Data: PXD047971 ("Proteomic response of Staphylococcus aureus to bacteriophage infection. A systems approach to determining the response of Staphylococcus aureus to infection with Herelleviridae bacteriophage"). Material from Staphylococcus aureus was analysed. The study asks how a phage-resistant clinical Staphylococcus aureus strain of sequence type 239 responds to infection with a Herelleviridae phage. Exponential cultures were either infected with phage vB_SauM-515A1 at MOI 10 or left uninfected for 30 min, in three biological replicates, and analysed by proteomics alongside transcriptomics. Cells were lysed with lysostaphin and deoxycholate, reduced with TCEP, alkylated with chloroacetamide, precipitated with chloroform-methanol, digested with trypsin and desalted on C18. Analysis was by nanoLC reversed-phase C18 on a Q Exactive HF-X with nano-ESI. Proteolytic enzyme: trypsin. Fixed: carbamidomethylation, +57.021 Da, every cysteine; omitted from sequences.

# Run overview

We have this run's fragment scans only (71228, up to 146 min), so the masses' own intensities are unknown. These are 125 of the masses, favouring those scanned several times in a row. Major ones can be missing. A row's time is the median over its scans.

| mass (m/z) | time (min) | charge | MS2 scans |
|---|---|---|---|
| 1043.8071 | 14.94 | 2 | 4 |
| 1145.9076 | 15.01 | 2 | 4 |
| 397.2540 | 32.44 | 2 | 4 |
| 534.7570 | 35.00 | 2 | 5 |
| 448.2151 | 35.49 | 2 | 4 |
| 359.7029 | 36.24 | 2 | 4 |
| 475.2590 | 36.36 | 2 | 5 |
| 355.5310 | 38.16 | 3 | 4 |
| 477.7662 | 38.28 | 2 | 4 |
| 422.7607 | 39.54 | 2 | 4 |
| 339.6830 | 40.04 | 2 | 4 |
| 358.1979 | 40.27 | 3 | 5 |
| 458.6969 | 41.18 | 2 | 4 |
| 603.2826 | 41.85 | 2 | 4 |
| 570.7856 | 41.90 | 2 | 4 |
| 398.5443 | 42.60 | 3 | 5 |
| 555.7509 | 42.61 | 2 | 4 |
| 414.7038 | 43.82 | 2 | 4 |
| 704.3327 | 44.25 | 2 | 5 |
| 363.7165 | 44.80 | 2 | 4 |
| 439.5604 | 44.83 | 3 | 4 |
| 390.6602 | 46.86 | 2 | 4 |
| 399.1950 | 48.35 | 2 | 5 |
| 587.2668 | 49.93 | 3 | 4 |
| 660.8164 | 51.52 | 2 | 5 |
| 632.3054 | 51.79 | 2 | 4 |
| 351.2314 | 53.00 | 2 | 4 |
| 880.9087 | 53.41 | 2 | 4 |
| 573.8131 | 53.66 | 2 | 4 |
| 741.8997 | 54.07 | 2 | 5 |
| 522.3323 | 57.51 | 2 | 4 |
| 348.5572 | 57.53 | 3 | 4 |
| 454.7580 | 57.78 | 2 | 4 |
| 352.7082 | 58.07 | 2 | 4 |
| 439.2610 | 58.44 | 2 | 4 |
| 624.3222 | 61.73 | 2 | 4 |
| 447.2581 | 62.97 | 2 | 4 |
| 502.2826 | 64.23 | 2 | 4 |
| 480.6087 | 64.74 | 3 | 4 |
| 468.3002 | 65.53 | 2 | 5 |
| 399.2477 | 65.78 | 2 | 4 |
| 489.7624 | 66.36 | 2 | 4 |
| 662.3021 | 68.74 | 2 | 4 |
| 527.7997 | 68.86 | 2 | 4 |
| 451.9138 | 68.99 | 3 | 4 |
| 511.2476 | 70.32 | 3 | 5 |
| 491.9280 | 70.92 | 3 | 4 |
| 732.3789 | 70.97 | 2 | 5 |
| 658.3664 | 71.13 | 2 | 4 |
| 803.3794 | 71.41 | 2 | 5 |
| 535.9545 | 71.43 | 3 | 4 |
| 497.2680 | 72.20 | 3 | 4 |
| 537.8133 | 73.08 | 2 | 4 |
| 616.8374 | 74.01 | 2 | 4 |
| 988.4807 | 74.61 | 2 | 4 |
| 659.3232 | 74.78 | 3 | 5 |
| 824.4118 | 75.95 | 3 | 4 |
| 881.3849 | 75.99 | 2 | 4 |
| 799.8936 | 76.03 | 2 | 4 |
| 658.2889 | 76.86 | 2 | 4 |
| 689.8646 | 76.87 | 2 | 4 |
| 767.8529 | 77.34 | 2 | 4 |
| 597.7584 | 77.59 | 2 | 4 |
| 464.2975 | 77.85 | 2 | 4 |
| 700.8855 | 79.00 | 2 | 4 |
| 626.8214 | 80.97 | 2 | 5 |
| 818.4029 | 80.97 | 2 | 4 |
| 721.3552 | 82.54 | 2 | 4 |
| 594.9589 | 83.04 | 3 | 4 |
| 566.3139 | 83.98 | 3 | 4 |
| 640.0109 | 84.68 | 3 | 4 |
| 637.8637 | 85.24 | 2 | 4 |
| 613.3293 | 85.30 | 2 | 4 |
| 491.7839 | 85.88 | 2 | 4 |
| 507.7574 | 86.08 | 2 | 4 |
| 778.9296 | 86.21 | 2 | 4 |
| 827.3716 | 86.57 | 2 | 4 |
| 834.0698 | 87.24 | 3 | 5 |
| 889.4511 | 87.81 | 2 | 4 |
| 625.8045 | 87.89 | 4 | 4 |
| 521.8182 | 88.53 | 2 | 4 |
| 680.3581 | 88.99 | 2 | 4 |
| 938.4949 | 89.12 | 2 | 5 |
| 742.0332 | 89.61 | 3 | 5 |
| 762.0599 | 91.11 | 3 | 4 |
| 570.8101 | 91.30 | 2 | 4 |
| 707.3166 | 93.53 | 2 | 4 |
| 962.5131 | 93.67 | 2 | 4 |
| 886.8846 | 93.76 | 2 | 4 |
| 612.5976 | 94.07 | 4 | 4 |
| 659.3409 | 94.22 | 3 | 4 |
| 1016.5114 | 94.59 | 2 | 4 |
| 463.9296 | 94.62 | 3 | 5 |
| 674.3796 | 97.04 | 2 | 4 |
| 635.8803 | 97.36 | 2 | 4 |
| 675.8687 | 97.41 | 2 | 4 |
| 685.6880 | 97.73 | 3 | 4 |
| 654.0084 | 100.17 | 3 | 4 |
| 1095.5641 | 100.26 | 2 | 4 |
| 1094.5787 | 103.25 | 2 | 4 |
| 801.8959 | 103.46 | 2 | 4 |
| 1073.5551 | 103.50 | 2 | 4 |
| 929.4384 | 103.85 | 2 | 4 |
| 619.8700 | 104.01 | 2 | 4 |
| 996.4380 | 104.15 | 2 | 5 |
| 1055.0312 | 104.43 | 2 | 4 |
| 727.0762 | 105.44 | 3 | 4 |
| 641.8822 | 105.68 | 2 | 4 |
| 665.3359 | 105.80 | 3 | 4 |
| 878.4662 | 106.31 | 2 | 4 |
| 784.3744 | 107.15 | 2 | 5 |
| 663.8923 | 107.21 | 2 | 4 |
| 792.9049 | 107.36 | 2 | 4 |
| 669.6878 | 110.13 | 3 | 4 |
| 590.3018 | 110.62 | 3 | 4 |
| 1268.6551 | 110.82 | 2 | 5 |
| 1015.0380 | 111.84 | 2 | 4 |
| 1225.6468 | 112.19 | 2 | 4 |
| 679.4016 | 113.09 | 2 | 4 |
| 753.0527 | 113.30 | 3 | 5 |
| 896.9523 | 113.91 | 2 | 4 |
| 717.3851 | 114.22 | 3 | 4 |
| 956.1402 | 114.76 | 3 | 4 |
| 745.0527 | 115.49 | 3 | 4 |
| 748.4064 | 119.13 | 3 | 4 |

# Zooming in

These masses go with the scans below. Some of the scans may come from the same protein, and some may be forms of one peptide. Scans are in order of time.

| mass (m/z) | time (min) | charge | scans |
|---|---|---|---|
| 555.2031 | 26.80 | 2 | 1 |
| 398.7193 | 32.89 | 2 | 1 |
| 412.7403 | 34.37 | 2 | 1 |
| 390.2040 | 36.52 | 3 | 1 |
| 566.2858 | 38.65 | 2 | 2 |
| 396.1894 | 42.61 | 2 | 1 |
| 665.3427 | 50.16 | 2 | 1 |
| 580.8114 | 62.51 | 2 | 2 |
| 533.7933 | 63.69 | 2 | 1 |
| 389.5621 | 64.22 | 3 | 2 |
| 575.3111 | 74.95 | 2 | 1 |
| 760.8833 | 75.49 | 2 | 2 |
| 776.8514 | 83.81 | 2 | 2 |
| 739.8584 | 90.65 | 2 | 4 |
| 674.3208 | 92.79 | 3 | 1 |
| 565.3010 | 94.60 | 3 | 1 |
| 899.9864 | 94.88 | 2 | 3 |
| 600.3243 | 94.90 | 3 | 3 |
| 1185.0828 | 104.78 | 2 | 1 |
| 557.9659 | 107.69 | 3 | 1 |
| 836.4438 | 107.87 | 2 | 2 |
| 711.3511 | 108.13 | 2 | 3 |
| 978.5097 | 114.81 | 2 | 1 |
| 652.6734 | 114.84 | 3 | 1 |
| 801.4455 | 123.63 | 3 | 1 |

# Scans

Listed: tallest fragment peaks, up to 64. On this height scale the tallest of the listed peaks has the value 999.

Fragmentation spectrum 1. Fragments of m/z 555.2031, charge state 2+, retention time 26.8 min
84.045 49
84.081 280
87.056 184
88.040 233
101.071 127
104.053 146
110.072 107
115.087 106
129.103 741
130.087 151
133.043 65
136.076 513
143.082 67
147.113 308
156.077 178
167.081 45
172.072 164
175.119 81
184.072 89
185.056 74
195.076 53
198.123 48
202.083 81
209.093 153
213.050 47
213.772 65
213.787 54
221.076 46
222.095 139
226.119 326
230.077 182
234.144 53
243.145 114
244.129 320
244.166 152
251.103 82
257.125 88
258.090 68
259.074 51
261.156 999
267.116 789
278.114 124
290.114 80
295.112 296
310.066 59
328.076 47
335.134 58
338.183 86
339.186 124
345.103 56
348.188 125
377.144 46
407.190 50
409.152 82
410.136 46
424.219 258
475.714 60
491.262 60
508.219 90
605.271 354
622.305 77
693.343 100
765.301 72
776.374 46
Candidate peptides:
1) NDDCPCGSGK [0.98]
Protein: Protein translocase subunit SecA 1 (secA1, Q99VM2)
Assigned peaks: 84.081: K-NH3 immonium | 87.056: a1 | 88.040: D immonium | 129.103: y1-H2O | 130.087: y1-NH3 | 133.043: C(cam) immonium | 147.113: y1 | 202.083: a2 | 213.050: b2-NH3 | 230.077: b2 | 328.076: b3-NH3 | 345.103: b3 | 348.188: y4 | 508.219: y5 | 605.271: y6 | 765.301: y7

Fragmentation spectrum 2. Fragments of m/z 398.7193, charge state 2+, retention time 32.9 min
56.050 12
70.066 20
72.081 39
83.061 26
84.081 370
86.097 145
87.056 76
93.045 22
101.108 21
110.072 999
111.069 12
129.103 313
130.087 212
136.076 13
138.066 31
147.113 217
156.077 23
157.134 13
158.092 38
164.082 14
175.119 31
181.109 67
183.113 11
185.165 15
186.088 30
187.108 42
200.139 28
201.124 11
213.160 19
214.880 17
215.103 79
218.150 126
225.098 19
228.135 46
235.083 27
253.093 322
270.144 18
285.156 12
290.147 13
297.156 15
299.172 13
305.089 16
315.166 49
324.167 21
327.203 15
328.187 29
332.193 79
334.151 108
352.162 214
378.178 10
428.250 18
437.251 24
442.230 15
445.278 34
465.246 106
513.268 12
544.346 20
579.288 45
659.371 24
Candidate peptides:
1) HDVLNAK [0.99]
Protein: Protein translocase subunit SecA 1 (secA1, Q99VM2)
Assigned peaks: 72.081: V immonium | 84.081: K-NH3 immonium | 86.097: L/I immonium | 87.056: N immonium | 101.108: K immonium | 110.072: H immonium | 129.103: y1-H2O | 130.087: y1-NH3 | 147.113: y1 | 158.092: internal-NA-CO | 185.165: internal-VL-CO | 186.088: internal-NA | 187.108: internal-DV-CO | 200.139: y2-H2O | 201.124: y2-NH3 | 213.160: internal-VL | 215.103: internal-DV | 218.150: y2 | 225.098: a2 | 228.135: internal-LN | 235.083: b2-H2O | 253.093: b2 | 290.147: b5++ | 299.172: internal-LNA | 315.166: y3-NH3 | 324.167: a3 | 327.203: internal-VLN | 328.187: internal-DVL | 332.193: y3 | 334.151: b3-H2O | 352.162: b3 | 428.250: y4-NH3 | 437.251: a4 | 442.230: internal-DVLN | 445.278: y4 | 465.246: b4 | 544.346: y5 | 579.288: b5 | 659.371: y6

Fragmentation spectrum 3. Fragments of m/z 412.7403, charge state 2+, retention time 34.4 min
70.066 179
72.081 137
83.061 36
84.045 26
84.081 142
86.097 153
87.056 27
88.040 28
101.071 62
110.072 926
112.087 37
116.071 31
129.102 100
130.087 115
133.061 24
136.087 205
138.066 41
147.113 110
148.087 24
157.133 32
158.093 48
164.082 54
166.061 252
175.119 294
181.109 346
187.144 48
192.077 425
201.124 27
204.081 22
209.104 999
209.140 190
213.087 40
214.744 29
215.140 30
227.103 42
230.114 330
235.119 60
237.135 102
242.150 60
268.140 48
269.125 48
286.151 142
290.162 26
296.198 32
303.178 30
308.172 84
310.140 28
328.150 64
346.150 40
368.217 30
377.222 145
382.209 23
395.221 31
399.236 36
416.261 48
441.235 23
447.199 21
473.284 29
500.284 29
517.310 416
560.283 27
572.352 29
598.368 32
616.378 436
Candidate peptides:
1) AHVTLQR [0.99]
Protein: Protein translocase subunit SecA 1 (secA1, Q99VM2)
Assigned peaks: 72.081: V immonium | 84.045: Q-NH3 immonium | 86.097: L/I immonium | 101.071: Q immonium | 110.072: H immonium | 112.087: R-NH3 immonium | 158.093: y1-NH3 | 175.119: y1 | 181.109: a2 | 187.144: internal-TL-CO | 201.124: internal-VT | 209.104: b2 | 209.140: internal-HV-CO | 215.140: internal-TL | 237.135: internal-HV | 242.150: internal-LQ | 286.151: y2-NH3 | 290.162: b3-H2O | 303.178: y2 | 308.172: b3 | 368.217: y6-H2O++ | 377.222: y6++ | 399.236: y3-NH3 | 416.261: y3 | 500.284: y4-NH3 | 517.310: y4 | 598.368: y5-H2O | 616.378: y5

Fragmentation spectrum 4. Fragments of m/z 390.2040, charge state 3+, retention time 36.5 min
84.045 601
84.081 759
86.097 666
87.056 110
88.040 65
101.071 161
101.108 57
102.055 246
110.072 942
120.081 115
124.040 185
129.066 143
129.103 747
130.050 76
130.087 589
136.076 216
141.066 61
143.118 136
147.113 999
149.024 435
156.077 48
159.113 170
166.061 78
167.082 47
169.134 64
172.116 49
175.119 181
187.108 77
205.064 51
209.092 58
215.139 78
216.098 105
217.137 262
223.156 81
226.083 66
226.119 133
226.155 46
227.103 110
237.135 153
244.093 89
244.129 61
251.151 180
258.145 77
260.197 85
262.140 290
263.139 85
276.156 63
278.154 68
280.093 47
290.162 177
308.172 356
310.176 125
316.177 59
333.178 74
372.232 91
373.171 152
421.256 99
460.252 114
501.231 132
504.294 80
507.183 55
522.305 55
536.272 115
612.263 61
Candidate peptides:
1) AVHLTEQGADK [0.99]
Protein: Protein translocase subunit SecA 1 (secA1, Q99VM2)
Assigned peaks: 84.045: E-H2O immonium | 84.081: K-NH3 immonium | 86.097: L/I immonium | 88.040: D immonium | 101.071: Q immonium | 101.108: K immonium | 102.055: E immonium | 110.072: H immonium | 129.066: internal-GA | 129.103: y1-H2O | 130.087: y1-NH3 | 143.118: a2 | 147.113: y1 | 215.139: internal-LT | 223.156: internal-HL-CO | 237.135: internal-VH | 244.093: internal-GAD | 244.129: y2-H2O | 251.151: internal-HL | 262.140: y2 | 290.162: b3-H2O | 308.172: b3 | 333.178: y3 | 373.171: y4-NH3 | 421.256: b4 | 501.231: y5-NH3 | 504.294: b5-H2O | 522.305: b5

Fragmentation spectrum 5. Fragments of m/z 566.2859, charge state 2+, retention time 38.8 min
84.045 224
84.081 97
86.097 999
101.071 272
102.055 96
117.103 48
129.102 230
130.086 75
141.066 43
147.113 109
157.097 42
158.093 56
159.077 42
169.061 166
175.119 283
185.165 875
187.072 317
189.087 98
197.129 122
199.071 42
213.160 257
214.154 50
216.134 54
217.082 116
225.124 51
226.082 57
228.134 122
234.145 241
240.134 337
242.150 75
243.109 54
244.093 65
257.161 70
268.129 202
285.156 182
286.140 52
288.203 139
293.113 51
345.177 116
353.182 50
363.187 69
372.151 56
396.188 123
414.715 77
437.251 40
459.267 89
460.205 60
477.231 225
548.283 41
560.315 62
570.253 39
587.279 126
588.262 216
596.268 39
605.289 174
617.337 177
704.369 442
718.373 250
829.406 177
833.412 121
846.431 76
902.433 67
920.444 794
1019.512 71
Candidate peptides:
1) EGVQIQNESK [0.99]
Protein: Protein translocase subunit SecA 1 (secA1, Q99VM2)
Assigned peaks: 84.045: E-H2O immonium | 84.081: K-NH3 immonium | 86.097: L/I immonium | 101.071: Q immonium | 102.055: a1 | 129.102: y1-H2O | 130.086: y1-NH3 | 147.113: y1 | 159.077: a2 | 169.061: b2-H2O | 187.072: b2 | 216.134: y2-H2O | 234.145: y2 | 268.129: b3-H2O | 285.156: internal-GVQ | 286.140: b3 | 345.177: y3-H2O | 363.187: y3 | 372.151: internal-QNE | 396.188: b4-H2O | 414.715: y7-H2O++ | 460.205: y4-NH3 | 477.231: y4 | 587.279: y5-H2O | 588.262: y5-NH3 | 605.289: y5 | 718.373: y6 | 829.406: y7-NH3 | 846.431: y7

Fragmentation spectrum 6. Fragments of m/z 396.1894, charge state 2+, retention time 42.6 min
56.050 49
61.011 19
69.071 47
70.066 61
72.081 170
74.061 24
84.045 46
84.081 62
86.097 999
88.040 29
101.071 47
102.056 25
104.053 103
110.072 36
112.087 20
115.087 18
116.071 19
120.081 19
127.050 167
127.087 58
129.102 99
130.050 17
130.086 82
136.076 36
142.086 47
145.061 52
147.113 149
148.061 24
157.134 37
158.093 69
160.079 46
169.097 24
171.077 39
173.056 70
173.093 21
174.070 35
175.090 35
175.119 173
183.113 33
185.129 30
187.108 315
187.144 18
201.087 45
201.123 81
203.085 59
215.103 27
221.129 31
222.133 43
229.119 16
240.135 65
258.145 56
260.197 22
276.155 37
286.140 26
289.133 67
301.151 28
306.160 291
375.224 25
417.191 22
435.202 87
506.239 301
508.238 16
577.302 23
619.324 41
Candidate peptides:
1) GDIAEMR [0.99]
Protein: Protein translocase subunit SecA 1 (secA1, Q99VM2)
Assigned peaks: 84.045: E-H2O immonium | 86.097: L/I immonium | 88.040: D immonium | 102.056: E immonium | 104.053: M immonium | 112.087: R-NH3 immonium | 145.061: a2 | 157.134: internal-IA-CO | 158.093: y1-NH3 | 173.056: b2 | 173.093: internal-AE-CO | 175.119: y1 | 185.129: internal-IA | 201.087: internal-AE | 201.123: internal-DI-CO | 229.119: internal-DI | 258.145: a3 | 286.140: b3 | 289.133: y2-NH3 | 306.160: y2 | 417.191: y3-H2O | 435.202: y3 | 506.239: y4 | 619.324: y5

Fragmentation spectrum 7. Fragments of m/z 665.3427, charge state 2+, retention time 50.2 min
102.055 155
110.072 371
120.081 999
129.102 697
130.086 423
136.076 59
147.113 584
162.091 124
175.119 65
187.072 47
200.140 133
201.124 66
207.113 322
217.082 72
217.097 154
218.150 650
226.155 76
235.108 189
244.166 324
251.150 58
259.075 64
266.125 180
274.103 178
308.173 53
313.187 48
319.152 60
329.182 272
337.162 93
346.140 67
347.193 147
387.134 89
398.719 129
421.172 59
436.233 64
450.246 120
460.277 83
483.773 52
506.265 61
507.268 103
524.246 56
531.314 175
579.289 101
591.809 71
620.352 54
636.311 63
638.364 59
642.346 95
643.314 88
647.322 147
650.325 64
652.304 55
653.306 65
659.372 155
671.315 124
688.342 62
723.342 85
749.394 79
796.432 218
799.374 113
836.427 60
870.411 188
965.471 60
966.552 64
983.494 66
Candidate peptides:
1) FSEGLHQAIEAK [0.99]
Protein: Protein translocase subunit SecA 1 (secA1, Q99VM2)
Assigned peaks: 102.055: E immonium | 110.072: H immonium | 120.081: F immonium | 129.102: y1-H2O | 130.086: y1-NH3 | 147.113: y1 | 187.072: internal-EG | 200.140: y2-H2O | 201.124: y2-NH3 | 207.113: a2 | 217.082: internal-SE | 217.097: b2-H2O | 218.150: y2 | 235.108: b2 | 251.150: internal-LH | 266.125: internal-HQ | 274.103: internal-SEG | 308.173: internal-GLH | 313.187: internal-QAI | 329.182: y3-H2O | 337.162: internal-HQA | 346.140: b3-H2O | 347.193: y3 | 398.719: y7++ | 421.172: b4 | 436.233: internal-GLHQ | 450.246: internal-LHQA | 460.277: y4 | 483.773: y9++ | 531.314: y5 | 591.809: y11++ | 642.346: y6-NH3 | 653.306: b6-H2O | 659.372: y6 | 671.315: b6 | 796.432: y7 | 799.374: b7 | 870.411: b8 | 983.494: b9

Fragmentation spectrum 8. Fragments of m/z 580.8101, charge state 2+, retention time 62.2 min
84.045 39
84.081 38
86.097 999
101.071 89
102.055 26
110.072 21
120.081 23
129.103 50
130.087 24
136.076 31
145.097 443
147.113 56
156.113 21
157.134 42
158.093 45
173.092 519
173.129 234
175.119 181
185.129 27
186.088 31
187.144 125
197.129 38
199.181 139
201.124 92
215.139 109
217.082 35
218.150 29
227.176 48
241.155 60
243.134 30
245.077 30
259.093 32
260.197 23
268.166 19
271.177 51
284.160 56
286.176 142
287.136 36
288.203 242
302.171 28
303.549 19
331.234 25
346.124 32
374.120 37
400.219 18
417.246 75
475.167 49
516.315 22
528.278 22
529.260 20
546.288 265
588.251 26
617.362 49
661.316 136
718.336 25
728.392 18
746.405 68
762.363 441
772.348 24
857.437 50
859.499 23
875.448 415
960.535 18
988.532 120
Candidate peptides:
1) TAILTDEEIR [0.99]
Protein: Protein translocase subunit SecA 1 (secA1, Q99VM2)
Assigned peaks: 84.045: E-H2O immonium | 86.097: L/I immonium | 102.055: E immonium | 145.097: a2 | 157.134: internal-AI-CO | 158.093: y1-NH3 | 173.092: b2 | 175.119: y1 | 185.129: internal-AI | 187.144: internal-LT-CO | 197.129: internal-LT-H2O | 199.181: internal-IL-CO | 215.139: internal-LT | 217.082: internal-TD | 227.176: internal-IL | 243.134: internal-EI | 245.077: internal-DE | 259.093: internal-EE | 268.166: b3-H2O | 271.177: y2-NH3 | 286.176: b3 | 288.203: y2 | 346.124: internal-TDE | 374.120: internal-DEE | 400.219: y3-NH3 | 417.246: y3 | 475.167: internal-TDEE | 528.278: y4-H2O | 529.260: y4-NH3 | 546.288: y4 | 661.316: y5 | 762.363: y6 | 857.437: y7-H2O | 875.448: y7 | 988.532: y8
Probably co-isolated: SLTIETGQLAK/2 at m/z 580.83, with 147.113: y1 | 201.124: b2 | 218.150: y2 | 302.171: b3 | 331.234: y3 | 516.315: y5 | 617.362: y6 | 746.405: y7 | 960.535: y9

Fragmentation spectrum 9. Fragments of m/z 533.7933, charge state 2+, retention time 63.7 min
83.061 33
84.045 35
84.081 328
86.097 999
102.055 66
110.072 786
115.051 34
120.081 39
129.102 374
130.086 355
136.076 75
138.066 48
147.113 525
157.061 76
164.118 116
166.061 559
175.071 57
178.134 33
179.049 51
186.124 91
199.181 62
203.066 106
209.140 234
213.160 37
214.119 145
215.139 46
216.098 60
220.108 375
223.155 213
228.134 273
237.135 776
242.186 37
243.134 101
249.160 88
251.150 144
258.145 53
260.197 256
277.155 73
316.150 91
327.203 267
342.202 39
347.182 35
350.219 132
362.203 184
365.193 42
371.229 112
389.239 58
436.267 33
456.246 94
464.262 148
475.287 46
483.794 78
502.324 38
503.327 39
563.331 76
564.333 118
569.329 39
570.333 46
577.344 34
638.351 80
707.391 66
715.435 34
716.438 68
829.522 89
Candidate peptides:
1) SDLIYISQK [0.99]
Protein: Protein translocase subunit SecA 1 (secA1, Q99VM2)
Assigned peaks: 84.045: Q-NH3 immonium | 84.081: K-NH3 immonium | 86.097: L/I immonium | 129.102: y1-H2O | 130.086: y1-NH3 | 136.076: Y immonium | 147.113: y1 | 175.071: a2 | 203.066: b2 | 258.145: y2-NH3 | 316.150: b3 | 342.202: internal-DLI | 362.203: y3 | 475.287: y4 | 503.327: internal-LIYI | 638.351: y5
Probably co-isolated: VHINVIEIK/2 at m/z 532.83, with 237.135: b2 | 260.197: y2 | 350.219: b3 | 389.239: y3 | 464.262: b4 | 502.324: y4 | 563.331: b5 | 715.435: y6

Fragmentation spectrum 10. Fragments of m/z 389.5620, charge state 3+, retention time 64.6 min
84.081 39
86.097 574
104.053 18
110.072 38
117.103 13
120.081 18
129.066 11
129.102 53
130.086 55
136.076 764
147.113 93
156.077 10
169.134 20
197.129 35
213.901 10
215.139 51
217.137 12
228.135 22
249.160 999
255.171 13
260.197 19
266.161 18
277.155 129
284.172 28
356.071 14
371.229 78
Candidate peptides:
1) VQIMGGIAIHK [0.90]
Protein: Protein translocase subunit SecA 1 (secA1, Q99VM2)
Assigned peaks: 84.081: K-NH3 immonium | 86.097: L/I immonium | 104.053: M immonium | 110.072: H immonium | 129.102: y1-H2O | 130.086: y1-NH3 | 147.113: y1 | 228.135: b2 | 266.161: y2-H2O | 284.172: y2

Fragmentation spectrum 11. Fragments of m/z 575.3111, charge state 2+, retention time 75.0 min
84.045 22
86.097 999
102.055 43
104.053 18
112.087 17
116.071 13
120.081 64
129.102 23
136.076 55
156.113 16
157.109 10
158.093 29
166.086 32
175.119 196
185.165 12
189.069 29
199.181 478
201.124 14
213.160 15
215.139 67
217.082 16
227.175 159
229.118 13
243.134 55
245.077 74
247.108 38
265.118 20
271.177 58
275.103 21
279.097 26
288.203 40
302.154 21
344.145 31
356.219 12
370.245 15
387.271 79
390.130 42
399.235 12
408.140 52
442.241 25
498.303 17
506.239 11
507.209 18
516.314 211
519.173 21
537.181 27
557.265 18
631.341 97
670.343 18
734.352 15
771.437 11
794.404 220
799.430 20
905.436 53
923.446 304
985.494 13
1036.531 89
Candidate peptides:
1) ILEYDEVLR [0.99]
Protein: Protein translocase subunit SecA 1 (secA1, Q99VM2)
Assigned peaks: 84.045: E-H2O immonium | 86.097: L/I immonium | 102.055: E immonium | 112.087: R-NH3 immonium | 136.076: Y immonium | 157.109: y1-H2O | 158.093: y1-NH3 | 175.119: y1 | 185.165: internal-VL-CO | 199.181: a2 | 201.124: internal-EV-CO | 213.160: internal-VL | 215.139: internal-LE-CO | 217.082: internal-DE-CO | 227.175: b2 | 229.118: internal-EV | 243.134: internal-LE | 245.077: internal-DE | 271.177: y2-NH3 | 279.097: internal-YD | 288.203: y2 | 344.145: internal-DEV | 356.219: b3 | 370.245: y3-NH3 | 387.271: y3 | 390.130: internal-EYD-H2O | 408.140: internal-EYD | 498.303: y4-H2O | 507.209: internal-YDEV | 516.314: y4 | 537.181: internal-EYDE | 631.341: y5 | 794.404: y6 | 905.436: y7-H2O | 923.446: y7 | 1036.531: y8

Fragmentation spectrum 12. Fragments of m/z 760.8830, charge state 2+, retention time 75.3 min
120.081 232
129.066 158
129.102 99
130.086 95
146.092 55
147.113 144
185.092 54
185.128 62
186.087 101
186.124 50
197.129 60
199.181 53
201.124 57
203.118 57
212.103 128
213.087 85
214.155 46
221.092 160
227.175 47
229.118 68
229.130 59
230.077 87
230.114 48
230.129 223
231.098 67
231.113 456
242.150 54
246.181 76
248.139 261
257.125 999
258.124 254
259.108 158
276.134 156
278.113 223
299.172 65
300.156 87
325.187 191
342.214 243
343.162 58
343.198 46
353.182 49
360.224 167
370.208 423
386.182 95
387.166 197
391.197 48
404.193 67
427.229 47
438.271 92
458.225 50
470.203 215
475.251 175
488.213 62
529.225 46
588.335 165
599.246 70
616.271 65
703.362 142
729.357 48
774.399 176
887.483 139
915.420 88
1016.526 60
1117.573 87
Candidate peptides:
1) QFQTELADIDNVK [0.99]
Protein: Protein translocase subunit SecA 1 (secA1, Q99VM2)
Assigned peaks: 120.081: F immonium | 129.102: y1-H2O | 130.086: y1-NH3 | 147.113: y1 | 246.181: y2 | 248.139: a2 | 258.124: b2-H2O | 259.108: b2-NH3 | 276.134: b2 | 300.156: internal-LAD | 342.214: y3-H2O | 343.162: internal-IDN | 343.198: y3-NH3 | 360.224: y3 | 386.182: b3-H2O | 387.166: b3-NH3 | 404.193: b3 | 458.225: y4-NH3 | 475.251: y4 | 488.213: b4-NH3 | 588.335: y5 | 616.271: b5-H2O | 703.362: y6 | 729.357: b6-H2O | 774.399: y7 | 887.483: y8 | 915.420: b8-H2O | 1016.526: y9 | 1117.573: y10

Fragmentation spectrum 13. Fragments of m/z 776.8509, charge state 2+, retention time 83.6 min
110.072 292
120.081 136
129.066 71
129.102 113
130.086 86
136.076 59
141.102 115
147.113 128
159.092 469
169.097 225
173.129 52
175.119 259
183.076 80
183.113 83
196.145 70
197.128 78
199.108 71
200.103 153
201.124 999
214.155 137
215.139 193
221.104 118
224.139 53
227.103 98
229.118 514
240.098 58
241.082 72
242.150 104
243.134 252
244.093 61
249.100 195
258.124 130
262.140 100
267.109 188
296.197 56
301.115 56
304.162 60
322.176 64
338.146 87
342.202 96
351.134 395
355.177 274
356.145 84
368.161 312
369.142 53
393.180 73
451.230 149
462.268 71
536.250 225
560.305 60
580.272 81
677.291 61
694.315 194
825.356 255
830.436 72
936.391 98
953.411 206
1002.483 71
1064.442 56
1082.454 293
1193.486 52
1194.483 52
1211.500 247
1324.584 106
Candidate peptides:
1) DILEEQMNEFER [0.99]
Protein: Protein translocase subunit SecA 1 (secA1, Q99VM2)
Assigned peaks: 120.081: F immonium | 175.119: y1 | 201.124: a2 | 215.139: internal-LE-CO | 229.118: b2 | 243.134: internal-LE | 244.093: internal-NE | 304.162: y2 | 342.202: b3 | 451.230: y3 | 580.272: y4 | 677.291: y5-NH3 | 694.315: y5 | 825.356: y6 | 936.391: y7-NH3 | 953.411: y7 | 1064.442: y8-H2O | 1082.454: y8 | 1193.486: y9-H2O | 1194.483: y9-NH3 | 1211.500: y9 | 1324.584: y10

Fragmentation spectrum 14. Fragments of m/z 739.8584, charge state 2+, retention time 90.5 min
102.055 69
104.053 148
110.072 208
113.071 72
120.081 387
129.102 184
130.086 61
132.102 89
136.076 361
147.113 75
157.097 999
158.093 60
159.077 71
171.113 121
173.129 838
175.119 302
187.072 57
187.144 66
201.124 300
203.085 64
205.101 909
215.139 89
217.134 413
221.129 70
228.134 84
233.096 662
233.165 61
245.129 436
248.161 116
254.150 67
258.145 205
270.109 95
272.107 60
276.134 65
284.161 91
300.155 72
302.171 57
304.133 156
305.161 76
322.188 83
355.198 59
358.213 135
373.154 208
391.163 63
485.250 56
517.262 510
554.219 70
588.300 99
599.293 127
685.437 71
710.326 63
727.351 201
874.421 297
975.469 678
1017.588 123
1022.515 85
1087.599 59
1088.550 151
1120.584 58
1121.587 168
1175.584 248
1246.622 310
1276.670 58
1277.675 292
Candidate peptides:
1) TMASITFQNYFR [0.99]
Protein: Protein translocase subunit SecA 1 (secA1, Q99VM2)
Assigned peaks: 104.053: M immonium | 120.081: F immonium | 136.076: Y immonium | 158.093: y1-NH3 | 159.077: internal-AS | 173.129: internal-SI-CO | 175.119: y1 | 187.144: internal-IT-CO | 201.124: internal-SI | 203.085: internal-MA | 205.101: a2 | 215.139: internal-IT | 233.096: b2 | 276.134: a3 | 284.161: internal-SIT-H2O | 302.171: internal-SIT | 304.133: b3 | 305.161: y2-NH3 | 322.188: y2 | 373.154: b4-H2O | 391.163: b4 | 485.250: y3 | 588.300: y9++ | 599.293: y4 | 710.326: y5-NH3 | 727.351: y5 | 874.421: y6 | 975.469: y7 | 1088.550: y8 | 1175.584: y9 | 1246.622: y10

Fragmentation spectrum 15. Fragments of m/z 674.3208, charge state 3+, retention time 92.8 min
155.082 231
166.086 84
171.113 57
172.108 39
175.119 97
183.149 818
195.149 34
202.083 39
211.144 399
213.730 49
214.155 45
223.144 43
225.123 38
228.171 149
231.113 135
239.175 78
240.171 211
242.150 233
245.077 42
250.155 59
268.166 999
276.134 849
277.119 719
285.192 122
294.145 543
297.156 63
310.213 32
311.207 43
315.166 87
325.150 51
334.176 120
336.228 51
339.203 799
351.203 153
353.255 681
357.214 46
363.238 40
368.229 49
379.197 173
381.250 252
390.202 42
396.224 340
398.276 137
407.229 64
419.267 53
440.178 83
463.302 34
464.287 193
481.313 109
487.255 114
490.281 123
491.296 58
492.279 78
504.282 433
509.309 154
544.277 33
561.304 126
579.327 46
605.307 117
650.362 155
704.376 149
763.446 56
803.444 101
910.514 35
Candidate peptides:
1) NSIIDEEDSSQVVDAMLR [0.90]
Protein: Protein translocase subunit SecA 1 (secA1, Q99VM2)
Assigned peaks: 175.119: y1 | 202.083: b2 | 297.156: b3-H2O | 315.166: b3 | 490.281: y4 | 544.277: y10-H2O++ | 605.307: y5 | 704.376: y6 | 803.444: y7

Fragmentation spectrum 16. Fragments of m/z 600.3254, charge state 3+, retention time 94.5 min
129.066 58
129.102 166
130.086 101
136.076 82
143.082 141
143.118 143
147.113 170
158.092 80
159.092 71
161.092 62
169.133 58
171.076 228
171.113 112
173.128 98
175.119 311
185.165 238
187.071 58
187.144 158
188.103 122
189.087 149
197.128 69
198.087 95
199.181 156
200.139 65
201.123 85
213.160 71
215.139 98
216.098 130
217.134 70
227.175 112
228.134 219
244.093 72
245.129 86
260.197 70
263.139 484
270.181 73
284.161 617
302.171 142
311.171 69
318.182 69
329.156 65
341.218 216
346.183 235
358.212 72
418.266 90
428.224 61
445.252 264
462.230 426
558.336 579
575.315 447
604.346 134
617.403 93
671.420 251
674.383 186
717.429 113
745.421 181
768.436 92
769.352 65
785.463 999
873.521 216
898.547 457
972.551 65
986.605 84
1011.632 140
Candidate peptides:
1) LGEGVEELGGLAVIGTER [0.90]
Protein: Protein translocase subunit SecA 1 (secA1, Q99VM2)
Assigned peaks: 143.118: a2 | 158.092: y1-NH3 | 171.113: b2 | 175.119: y1 | 462.230: y4 | 575.315: y5 | 674.383: y6 | 745.421: y7 | 972.551: y10
Probably co-isolated: STLINILVGNR/2 at m/z 600.36, with 189.087: b2 | 302.171: b3 | 346.183: y3 | 445.252: y4 | 558.336: y5 | 671.420: y6 | 785.463: y7 | 898.547: y8 | 1011.632: y9

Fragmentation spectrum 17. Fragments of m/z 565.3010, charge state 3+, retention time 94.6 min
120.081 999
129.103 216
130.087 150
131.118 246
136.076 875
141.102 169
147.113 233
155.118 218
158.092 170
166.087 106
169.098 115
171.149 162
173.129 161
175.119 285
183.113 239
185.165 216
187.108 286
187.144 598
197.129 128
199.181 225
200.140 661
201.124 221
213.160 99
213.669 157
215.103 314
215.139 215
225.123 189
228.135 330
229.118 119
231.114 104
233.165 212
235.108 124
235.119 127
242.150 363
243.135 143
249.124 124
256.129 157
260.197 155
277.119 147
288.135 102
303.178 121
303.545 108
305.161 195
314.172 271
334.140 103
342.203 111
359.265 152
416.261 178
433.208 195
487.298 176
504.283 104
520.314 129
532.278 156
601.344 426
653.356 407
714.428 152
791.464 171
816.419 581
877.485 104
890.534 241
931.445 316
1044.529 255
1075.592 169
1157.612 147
Candidate peptides:
1) TLTATMPTYLNALAGR [0.99]
Protein: Protein translocase subunit SecA 1 (secA1, Q99VM2)
Assigned peaks: 136.076: Y immonium | 158.092: y1-NH3 | 175.119: y1 | 187.144: a2 | 197.129: b2-H2O | 215.139: b2 | 242.150: internal-LAG | 303.178: y3 | 416.261: y4 | 487.298: y5 | 601.344: y6 | 714.428: y7 | 877.485: y8 | 1075.592: y10

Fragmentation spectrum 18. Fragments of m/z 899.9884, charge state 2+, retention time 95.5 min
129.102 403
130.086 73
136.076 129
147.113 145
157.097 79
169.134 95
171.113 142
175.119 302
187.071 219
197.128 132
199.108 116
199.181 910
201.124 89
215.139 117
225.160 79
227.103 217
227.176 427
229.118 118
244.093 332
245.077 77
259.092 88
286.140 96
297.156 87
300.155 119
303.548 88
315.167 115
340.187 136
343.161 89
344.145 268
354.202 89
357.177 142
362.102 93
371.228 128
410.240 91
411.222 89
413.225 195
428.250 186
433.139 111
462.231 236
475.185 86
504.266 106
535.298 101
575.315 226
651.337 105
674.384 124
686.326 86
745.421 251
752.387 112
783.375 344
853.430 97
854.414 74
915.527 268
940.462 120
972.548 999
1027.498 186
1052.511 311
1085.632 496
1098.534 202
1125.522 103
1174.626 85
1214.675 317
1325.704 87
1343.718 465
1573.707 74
The same neutral mass as scan 16, in a different charge state. Shared peaks include that scan's b2, y1, y4, y5, y6, y7 and y10.
Candidate peptides:
1) LGEGVEELGGLAVIGTER [0.90]
Protein: Protein translocase subunit SecA 1 (secA1, Q99VM2)
Assigned peaks: 171.113: b2 | 175.119: y1 | 244.093: internal-GEG | 286.140: internal-EGV | 300.155: b3 | 343.161: internal-GEGV | 357.177: b4 | 371.228: internal-VIGT | 462.231: y4 | 575.315: y5 | 674.384: y6 | 745.421: y7 | 915.527: y9 | 972.548: y10 | 1085.632: y11 | 1214.675: y12 | 1325.704: y13-H2O | 1343.718: y13

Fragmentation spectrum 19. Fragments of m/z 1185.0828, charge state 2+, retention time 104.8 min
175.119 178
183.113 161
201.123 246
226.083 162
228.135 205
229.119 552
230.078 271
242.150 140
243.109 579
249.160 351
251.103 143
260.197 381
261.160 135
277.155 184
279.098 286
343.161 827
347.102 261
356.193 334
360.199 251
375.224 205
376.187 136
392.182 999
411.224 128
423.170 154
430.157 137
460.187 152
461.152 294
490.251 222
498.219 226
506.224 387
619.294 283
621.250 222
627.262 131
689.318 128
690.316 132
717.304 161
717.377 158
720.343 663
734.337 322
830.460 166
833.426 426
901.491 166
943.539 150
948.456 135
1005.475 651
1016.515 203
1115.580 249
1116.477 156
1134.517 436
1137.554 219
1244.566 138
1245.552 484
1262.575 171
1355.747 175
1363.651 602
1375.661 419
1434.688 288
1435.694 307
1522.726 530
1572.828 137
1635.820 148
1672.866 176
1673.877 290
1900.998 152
Candidate peptides:
1) IDYINDIFLQEGDITEDDIK [0.90]
Protein: Protein translocase subunit SecA 1 (secA1, Q99VM2)
Assigned peaks: 201.123: a2 | 228.135: internal-IN | 229.119: b2 | 230.078: internal-ND | 242.150: internal-LQ | 249.160: internal-YI-CO | 251.103: internal-DY-CO | 260.197: y2 | 261.160: internal-IF | 277.155: internal-YI | 279.098: internal-DY | 343.161: internal-IND | 375.224: y3 | 376.187: internal-DIF | 392.182: b3 | 430.157: internal-QEGD | 461.152: internal-TEDD | 490.251: y4 | 506.224: internal-DYIN | 619.294: y5 | 717.304: b6-NH3 | 720.343: y6 | 734.337: b6 | 833.426: y7 | 948.456: y8 | 1005.475: y9 | 1134.517: y10 | 1244.566: y11-H2O | 1245.552: y11-NH3 | 1262.575: y11 | 1375.661: y12 | 1522.726: y13 | 1635.820: y14

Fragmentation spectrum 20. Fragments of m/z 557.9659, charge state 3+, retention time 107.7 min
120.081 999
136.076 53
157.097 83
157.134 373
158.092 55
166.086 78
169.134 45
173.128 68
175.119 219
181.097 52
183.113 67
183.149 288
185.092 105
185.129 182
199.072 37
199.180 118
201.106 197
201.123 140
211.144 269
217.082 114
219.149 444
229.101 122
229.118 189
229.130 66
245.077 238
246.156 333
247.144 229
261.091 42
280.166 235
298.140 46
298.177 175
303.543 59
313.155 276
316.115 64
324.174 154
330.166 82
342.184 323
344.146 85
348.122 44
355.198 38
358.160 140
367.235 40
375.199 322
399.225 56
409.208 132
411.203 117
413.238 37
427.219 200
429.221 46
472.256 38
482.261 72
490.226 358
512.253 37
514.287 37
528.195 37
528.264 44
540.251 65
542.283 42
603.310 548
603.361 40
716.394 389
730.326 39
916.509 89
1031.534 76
Candidate peptides:
1) AIIDEVDSILIDEAR [0.99]
Protein: Protein translocase subunit SecA 1 (secA1, Q99VM2)
Assigned peaks: 157.134: a2 | 158.092: y1-NH3 | 175.119: y1 | 185.129: b2 | 229.130: y2-NH3 | 246.156: y2 | 316.115: internal-DEA | 344.146: internal-DEV | 358.160: internal-IDE | 375.199: y3 | 413.238: b4 | 490.226: y4 | 514.287: a5 | 542.283: b5 | 603.310: y5 | 716.394: y6 | 916.509: y8 | 1031.534: y9

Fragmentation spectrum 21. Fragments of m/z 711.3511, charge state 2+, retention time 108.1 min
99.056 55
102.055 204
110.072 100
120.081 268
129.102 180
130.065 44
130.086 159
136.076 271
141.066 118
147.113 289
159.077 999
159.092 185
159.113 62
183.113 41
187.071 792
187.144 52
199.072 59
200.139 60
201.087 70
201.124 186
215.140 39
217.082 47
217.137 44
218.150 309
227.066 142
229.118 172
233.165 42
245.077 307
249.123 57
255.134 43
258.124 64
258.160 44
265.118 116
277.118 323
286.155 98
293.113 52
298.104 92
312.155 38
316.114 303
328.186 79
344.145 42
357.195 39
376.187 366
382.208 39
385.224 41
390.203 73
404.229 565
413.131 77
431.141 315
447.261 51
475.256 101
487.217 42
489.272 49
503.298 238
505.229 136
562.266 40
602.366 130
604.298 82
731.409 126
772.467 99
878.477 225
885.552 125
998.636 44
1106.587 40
Candidate peptides:
1) DAEDIFEVVWAK [0.99]
Protein: Protein translocase subunit SecA 1 (secA1, Q99VM2)
Assigned peaks: 102.055: E immonium | 120.081: F immonium | 129.102: y1-H2O | 130.086: y1-NH3 | 147.113: y1 | 159.077: a2 | 159.092: W immonium | 187.071: b2 | 200.139: y2-H2O | 201.087: internal-AE | 201.124: y2-NH3 | 217.082: internal-ED-CO | 218.150: y2 | 227.066: internal-ED-H2O | 229.118: internal-DI | 245.077: internal-ED | 249.123: internal-FE-CO | 258.124: internal-WA | 258.160: internal-VW-CO | 277.118: internal-FE | 286.155: internal-VW | 298.104: b3-H2O | 316.114: b3 | 328.186: internal-EVV | 357.195: internal-VWA | 376.187: internal-DIF | 385.224: internal-VVW | 390.203: internal-IFE | 404.229: y3 | 413.131: b4-H2O | 431.141: b4 | 475.256: internal-FEVV | 489.272: internal-IFEV | 503.298: y4 | 505.229: internal-EDIF | 602.366: y5 | 731.409: y6 | 878.477: y7 | 1106.587: y9

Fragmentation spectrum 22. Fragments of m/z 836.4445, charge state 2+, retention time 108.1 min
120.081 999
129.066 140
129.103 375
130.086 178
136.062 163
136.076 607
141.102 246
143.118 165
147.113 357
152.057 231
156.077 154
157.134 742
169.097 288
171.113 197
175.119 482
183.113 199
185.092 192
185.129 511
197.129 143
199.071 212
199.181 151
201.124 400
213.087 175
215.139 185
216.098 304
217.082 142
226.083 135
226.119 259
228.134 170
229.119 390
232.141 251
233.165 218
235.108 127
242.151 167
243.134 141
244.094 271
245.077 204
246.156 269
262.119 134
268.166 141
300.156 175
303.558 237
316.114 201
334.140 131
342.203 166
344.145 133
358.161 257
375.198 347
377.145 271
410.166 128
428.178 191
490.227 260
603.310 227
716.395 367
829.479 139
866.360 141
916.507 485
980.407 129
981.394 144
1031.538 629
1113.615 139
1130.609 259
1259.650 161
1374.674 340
Same neutral mass as scan 20, at another charge and at about the same time. Shared peaks include scan 20's y1, y2, y3, y4, y5, y6, y8 and y9.
Candidate peptides:
1) AIIDEVDSILIDEAR [0.99]
Protein: Protein translocase subunit SecA 1 (secA1, Q99VM2)
Assigned peaks: 157.134: a2 | 175.119: y1 | 185.129: b2 | 246.156: y2 | 316.114: internal-DEA | 342.203: internal-IID | 344.145: internal-DEV | 358.161: internal-IDE | 375.198: y3 | 490.227: y4 | 603.310: y5 | 716.395: y6 | 829.479: y7 | 916.507: y8 | 1031.538: y9 | 1130.609: y10 | 1259.650: y11 | 1374.674: y12

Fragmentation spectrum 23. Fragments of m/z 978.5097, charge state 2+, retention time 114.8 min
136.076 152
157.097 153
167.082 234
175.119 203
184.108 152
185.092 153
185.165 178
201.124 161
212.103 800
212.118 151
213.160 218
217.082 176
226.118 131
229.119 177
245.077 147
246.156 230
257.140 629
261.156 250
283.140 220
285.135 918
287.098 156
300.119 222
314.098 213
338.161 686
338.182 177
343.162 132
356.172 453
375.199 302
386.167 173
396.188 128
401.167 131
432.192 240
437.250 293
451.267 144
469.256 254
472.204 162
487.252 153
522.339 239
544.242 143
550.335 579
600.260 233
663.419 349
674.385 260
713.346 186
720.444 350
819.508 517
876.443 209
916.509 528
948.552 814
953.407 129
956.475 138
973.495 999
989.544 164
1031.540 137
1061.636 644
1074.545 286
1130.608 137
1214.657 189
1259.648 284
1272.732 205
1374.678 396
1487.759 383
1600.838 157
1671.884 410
Compared with scan 20, this peptide measures about 284.13 Da heavier. Recurring here: that scan's y1, y2, y3, y8 and y9. Shifted by that mass: that scan's b2 to 469.256 (b4 here).
Candidate peptides:
1) HFAIIDEVDSILIDEAR [0.99]
Protein: Protein translocase subunit SecA 1 (secA1, Q99VM2)
Assigned peaks: 175.119: y1 | 246.156: y2 | 257.140: a2 | 285.135: b2 | 338.161: b3-H2O | 356.172: b3 | 375.199: y3 | 469.256: b4 | 916.509: y8 | 1031.540: y9 | 1130.608: y10 | 1259.648: y11 | 1374.678: y12 | 1487.759: y13 | 1600.838: y14 | 1671.884: y15

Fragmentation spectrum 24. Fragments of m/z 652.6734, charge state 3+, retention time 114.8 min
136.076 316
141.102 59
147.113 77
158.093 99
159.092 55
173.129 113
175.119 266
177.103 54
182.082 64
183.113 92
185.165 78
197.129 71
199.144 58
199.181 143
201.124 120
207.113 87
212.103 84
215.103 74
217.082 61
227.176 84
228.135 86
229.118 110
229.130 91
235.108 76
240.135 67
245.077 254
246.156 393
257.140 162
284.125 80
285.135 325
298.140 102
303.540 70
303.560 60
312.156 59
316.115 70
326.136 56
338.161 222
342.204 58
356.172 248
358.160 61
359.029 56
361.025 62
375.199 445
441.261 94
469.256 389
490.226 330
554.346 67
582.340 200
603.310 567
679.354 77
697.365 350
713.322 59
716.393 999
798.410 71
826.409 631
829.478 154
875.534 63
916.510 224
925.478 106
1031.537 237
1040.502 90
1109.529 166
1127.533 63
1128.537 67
Same neutral mass as scan 23, in a different charge state and at about the same time. Recurring here: that scan's b2, b3, b4, y1, y2, y3, y8 and y9.
Candidate peptides:
1) HFAIIDEVDSILIDEAR [0.99]
Protein: Protein translocase subunit SecA 1 (secA1, Q99VM2)
Assigned peaks: 158.093: y1-NH3 | 173.129: internal-SI-CO | 175.119: y1 | 183.113: internal-SI-H2O | 199.181: internal-II-CO | 201.124: internal-SI | 215.103: internal-VD | 217.082: internal-DE-CO | 227.176: internal-II | 229.118: internal-ID | 229.130: y2-NH3 | 245.077: internal-DE | 246.156: y2 | 257.140: a2 | 285.135: b2 | 316.115: internal-DEA | 338.161: b3-H2O | 342.204: internal-IID | 356.172: b3 | 358.160: internal-IDE | 375.199: y3 | 441.261: a4 | 469.256: b4 | 490.226: y4 | 554.346: a5 | 582.340: b5 | 603.310: y5 | 679.354: b6-H2O | 697.365: b6 | 716.393: y6 | 798.410: a7 | 826.409: b7 | 829.478: y7 | 916.510: y8 | 925.478: b8 | 1031.537: y9 | 1040.502: b9 | 1109.529: b10-H2O | 1127.533: b10 | 1128.537: b10 isotope

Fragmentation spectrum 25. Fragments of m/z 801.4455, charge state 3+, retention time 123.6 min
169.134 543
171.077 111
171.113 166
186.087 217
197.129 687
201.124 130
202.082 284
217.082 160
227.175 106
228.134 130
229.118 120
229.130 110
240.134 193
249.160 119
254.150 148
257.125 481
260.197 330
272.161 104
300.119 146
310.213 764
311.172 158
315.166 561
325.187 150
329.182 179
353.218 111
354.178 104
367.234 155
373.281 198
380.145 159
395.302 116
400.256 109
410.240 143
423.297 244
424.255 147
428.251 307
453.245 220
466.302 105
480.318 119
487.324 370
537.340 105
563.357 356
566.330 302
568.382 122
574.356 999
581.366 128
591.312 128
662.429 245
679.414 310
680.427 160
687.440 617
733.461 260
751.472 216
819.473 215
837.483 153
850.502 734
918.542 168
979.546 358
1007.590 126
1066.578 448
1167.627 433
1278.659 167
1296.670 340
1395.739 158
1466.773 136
Candidate peptides:
1) AGQPVLLGTVAVETSEYISNLLK [0.99]
Protein: Protein translocase subunit SecA 1 (secA1, Q99VM2)
Assigned peaks: 169.134: internal-PV-CO | 171.113: internal-LG | 186.087: internal-GQ | 197.129: internal-PV | 201.124: internal-TV | 202.082: internal-SN | 217.082: internal-SE | 227.175: internal-LL | 228.134: internal-NL | 229.118: internal-VE | 229.130: a3 | 254.150: internal-LGT-H2O | 257.125: b3 | 260.197: y2 | 272.161: internal-LGT | 310.213: internal-PVL | 315.166: internal-ISN | 325.187: internal-QPV | 329.182: internal-GTVA | 354.178: b4 | 373.281: y3 | 380.145: internal-SEY | 423.297: internal-PVLL | 428.251: internal-ISNL | 453.245: b5 | 480.318: internal-PVLLG | 487.324: y4 | 566.330: b6 | 574.356: y5 | 581.366: internal-PVLLGT | 679.414: b7 | 687.440: y6 | 819.473: b9-H2O | 837.483: b9 | 850.502: y7 | 918.542: b10-H2O | 979.546: y8 | 1007.590: b11 | 1066.578: y9 | 1167.627: y10 | 1278.659: y11-H2O | 1296.670: y11 | 1395.739: y12 | 1466.773: y13

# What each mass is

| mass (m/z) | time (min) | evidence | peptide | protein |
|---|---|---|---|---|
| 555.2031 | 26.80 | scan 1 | NDDCPCGSGK | secA1 |
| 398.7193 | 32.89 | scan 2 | HDVLNAK | secA1 |
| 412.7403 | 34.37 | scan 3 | AHVTLQR | secA1 |
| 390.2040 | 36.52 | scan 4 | AVHLTEQGADK | secA1 |
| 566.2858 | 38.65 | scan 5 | EGVQIQNESK | secA1 |
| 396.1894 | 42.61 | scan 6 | GDIAEMR | secA1 |
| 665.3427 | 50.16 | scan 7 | FSEGLHQAIEAK | secA1 |
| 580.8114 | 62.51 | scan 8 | TAILTDEEIR | secA1 |
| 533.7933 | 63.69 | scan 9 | SDLIYISQK | secA1 |
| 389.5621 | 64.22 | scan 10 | VQIMGGIAIHK | secA1 |
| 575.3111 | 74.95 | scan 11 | ILEYDEVLR | secA1 |
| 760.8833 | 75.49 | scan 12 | QFQTELADIDNVK | secA1 |
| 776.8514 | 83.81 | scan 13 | DILEEQMNEFER | secA1 |
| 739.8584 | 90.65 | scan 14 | TMASITFQNYFR | secA1 |
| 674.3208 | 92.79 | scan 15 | NSIIDEEDSSQVVDAMLR | secA1 |
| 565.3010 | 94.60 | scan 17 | TLTATMPTYLNALAGR | secA1 |
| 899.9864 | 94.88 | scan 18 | LGEGVEELGGLAVIGTER | secA1 |
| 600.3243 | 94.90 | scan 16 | LGEGVEELGGLAVIGTER | secA1 |
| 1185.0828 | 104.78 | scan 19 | IDYINDIFLQEGDITEDDIK | secA1 |
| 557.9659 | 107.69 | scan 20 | AIIDEVDSILIDEAR | secA1 |
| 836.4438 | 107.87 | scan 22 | AIIDEVDSILIDEAR | secA1 |
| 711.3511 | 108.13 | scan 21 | DAEDIFEVVWAK | secA1 |
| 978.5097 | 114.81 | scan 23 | HFAIIDEVDSILIDEAR | secA1 |
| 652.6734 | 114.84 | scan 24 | HFAIIDEVDSILIDEAR | secA1 |
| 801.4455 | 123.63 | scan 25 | AGQPVLLGTVAVETSEYISNLLK | secA1 |

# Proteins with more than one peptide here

- Scans 1, 2, 3, 4, 5, 6, 7, 8, 9, 10, 11, 12, 13, 14, 15, 16, 17, 18, 19, 20, 21, 22, 23, 24 and 25: 22 peptides of Protein translocase subunit SecA 1 (secA1, Q99VM2). These scans cover residues 32-41, 46-58, 90-107, 113-128, 208-224, 264-274, 302-308, 335-368, 410-418, 434-456, 462-468, 501-518, 602-610, 621-638, 662-681, 684-695, 705-716 and 826-835 of its 843 residues.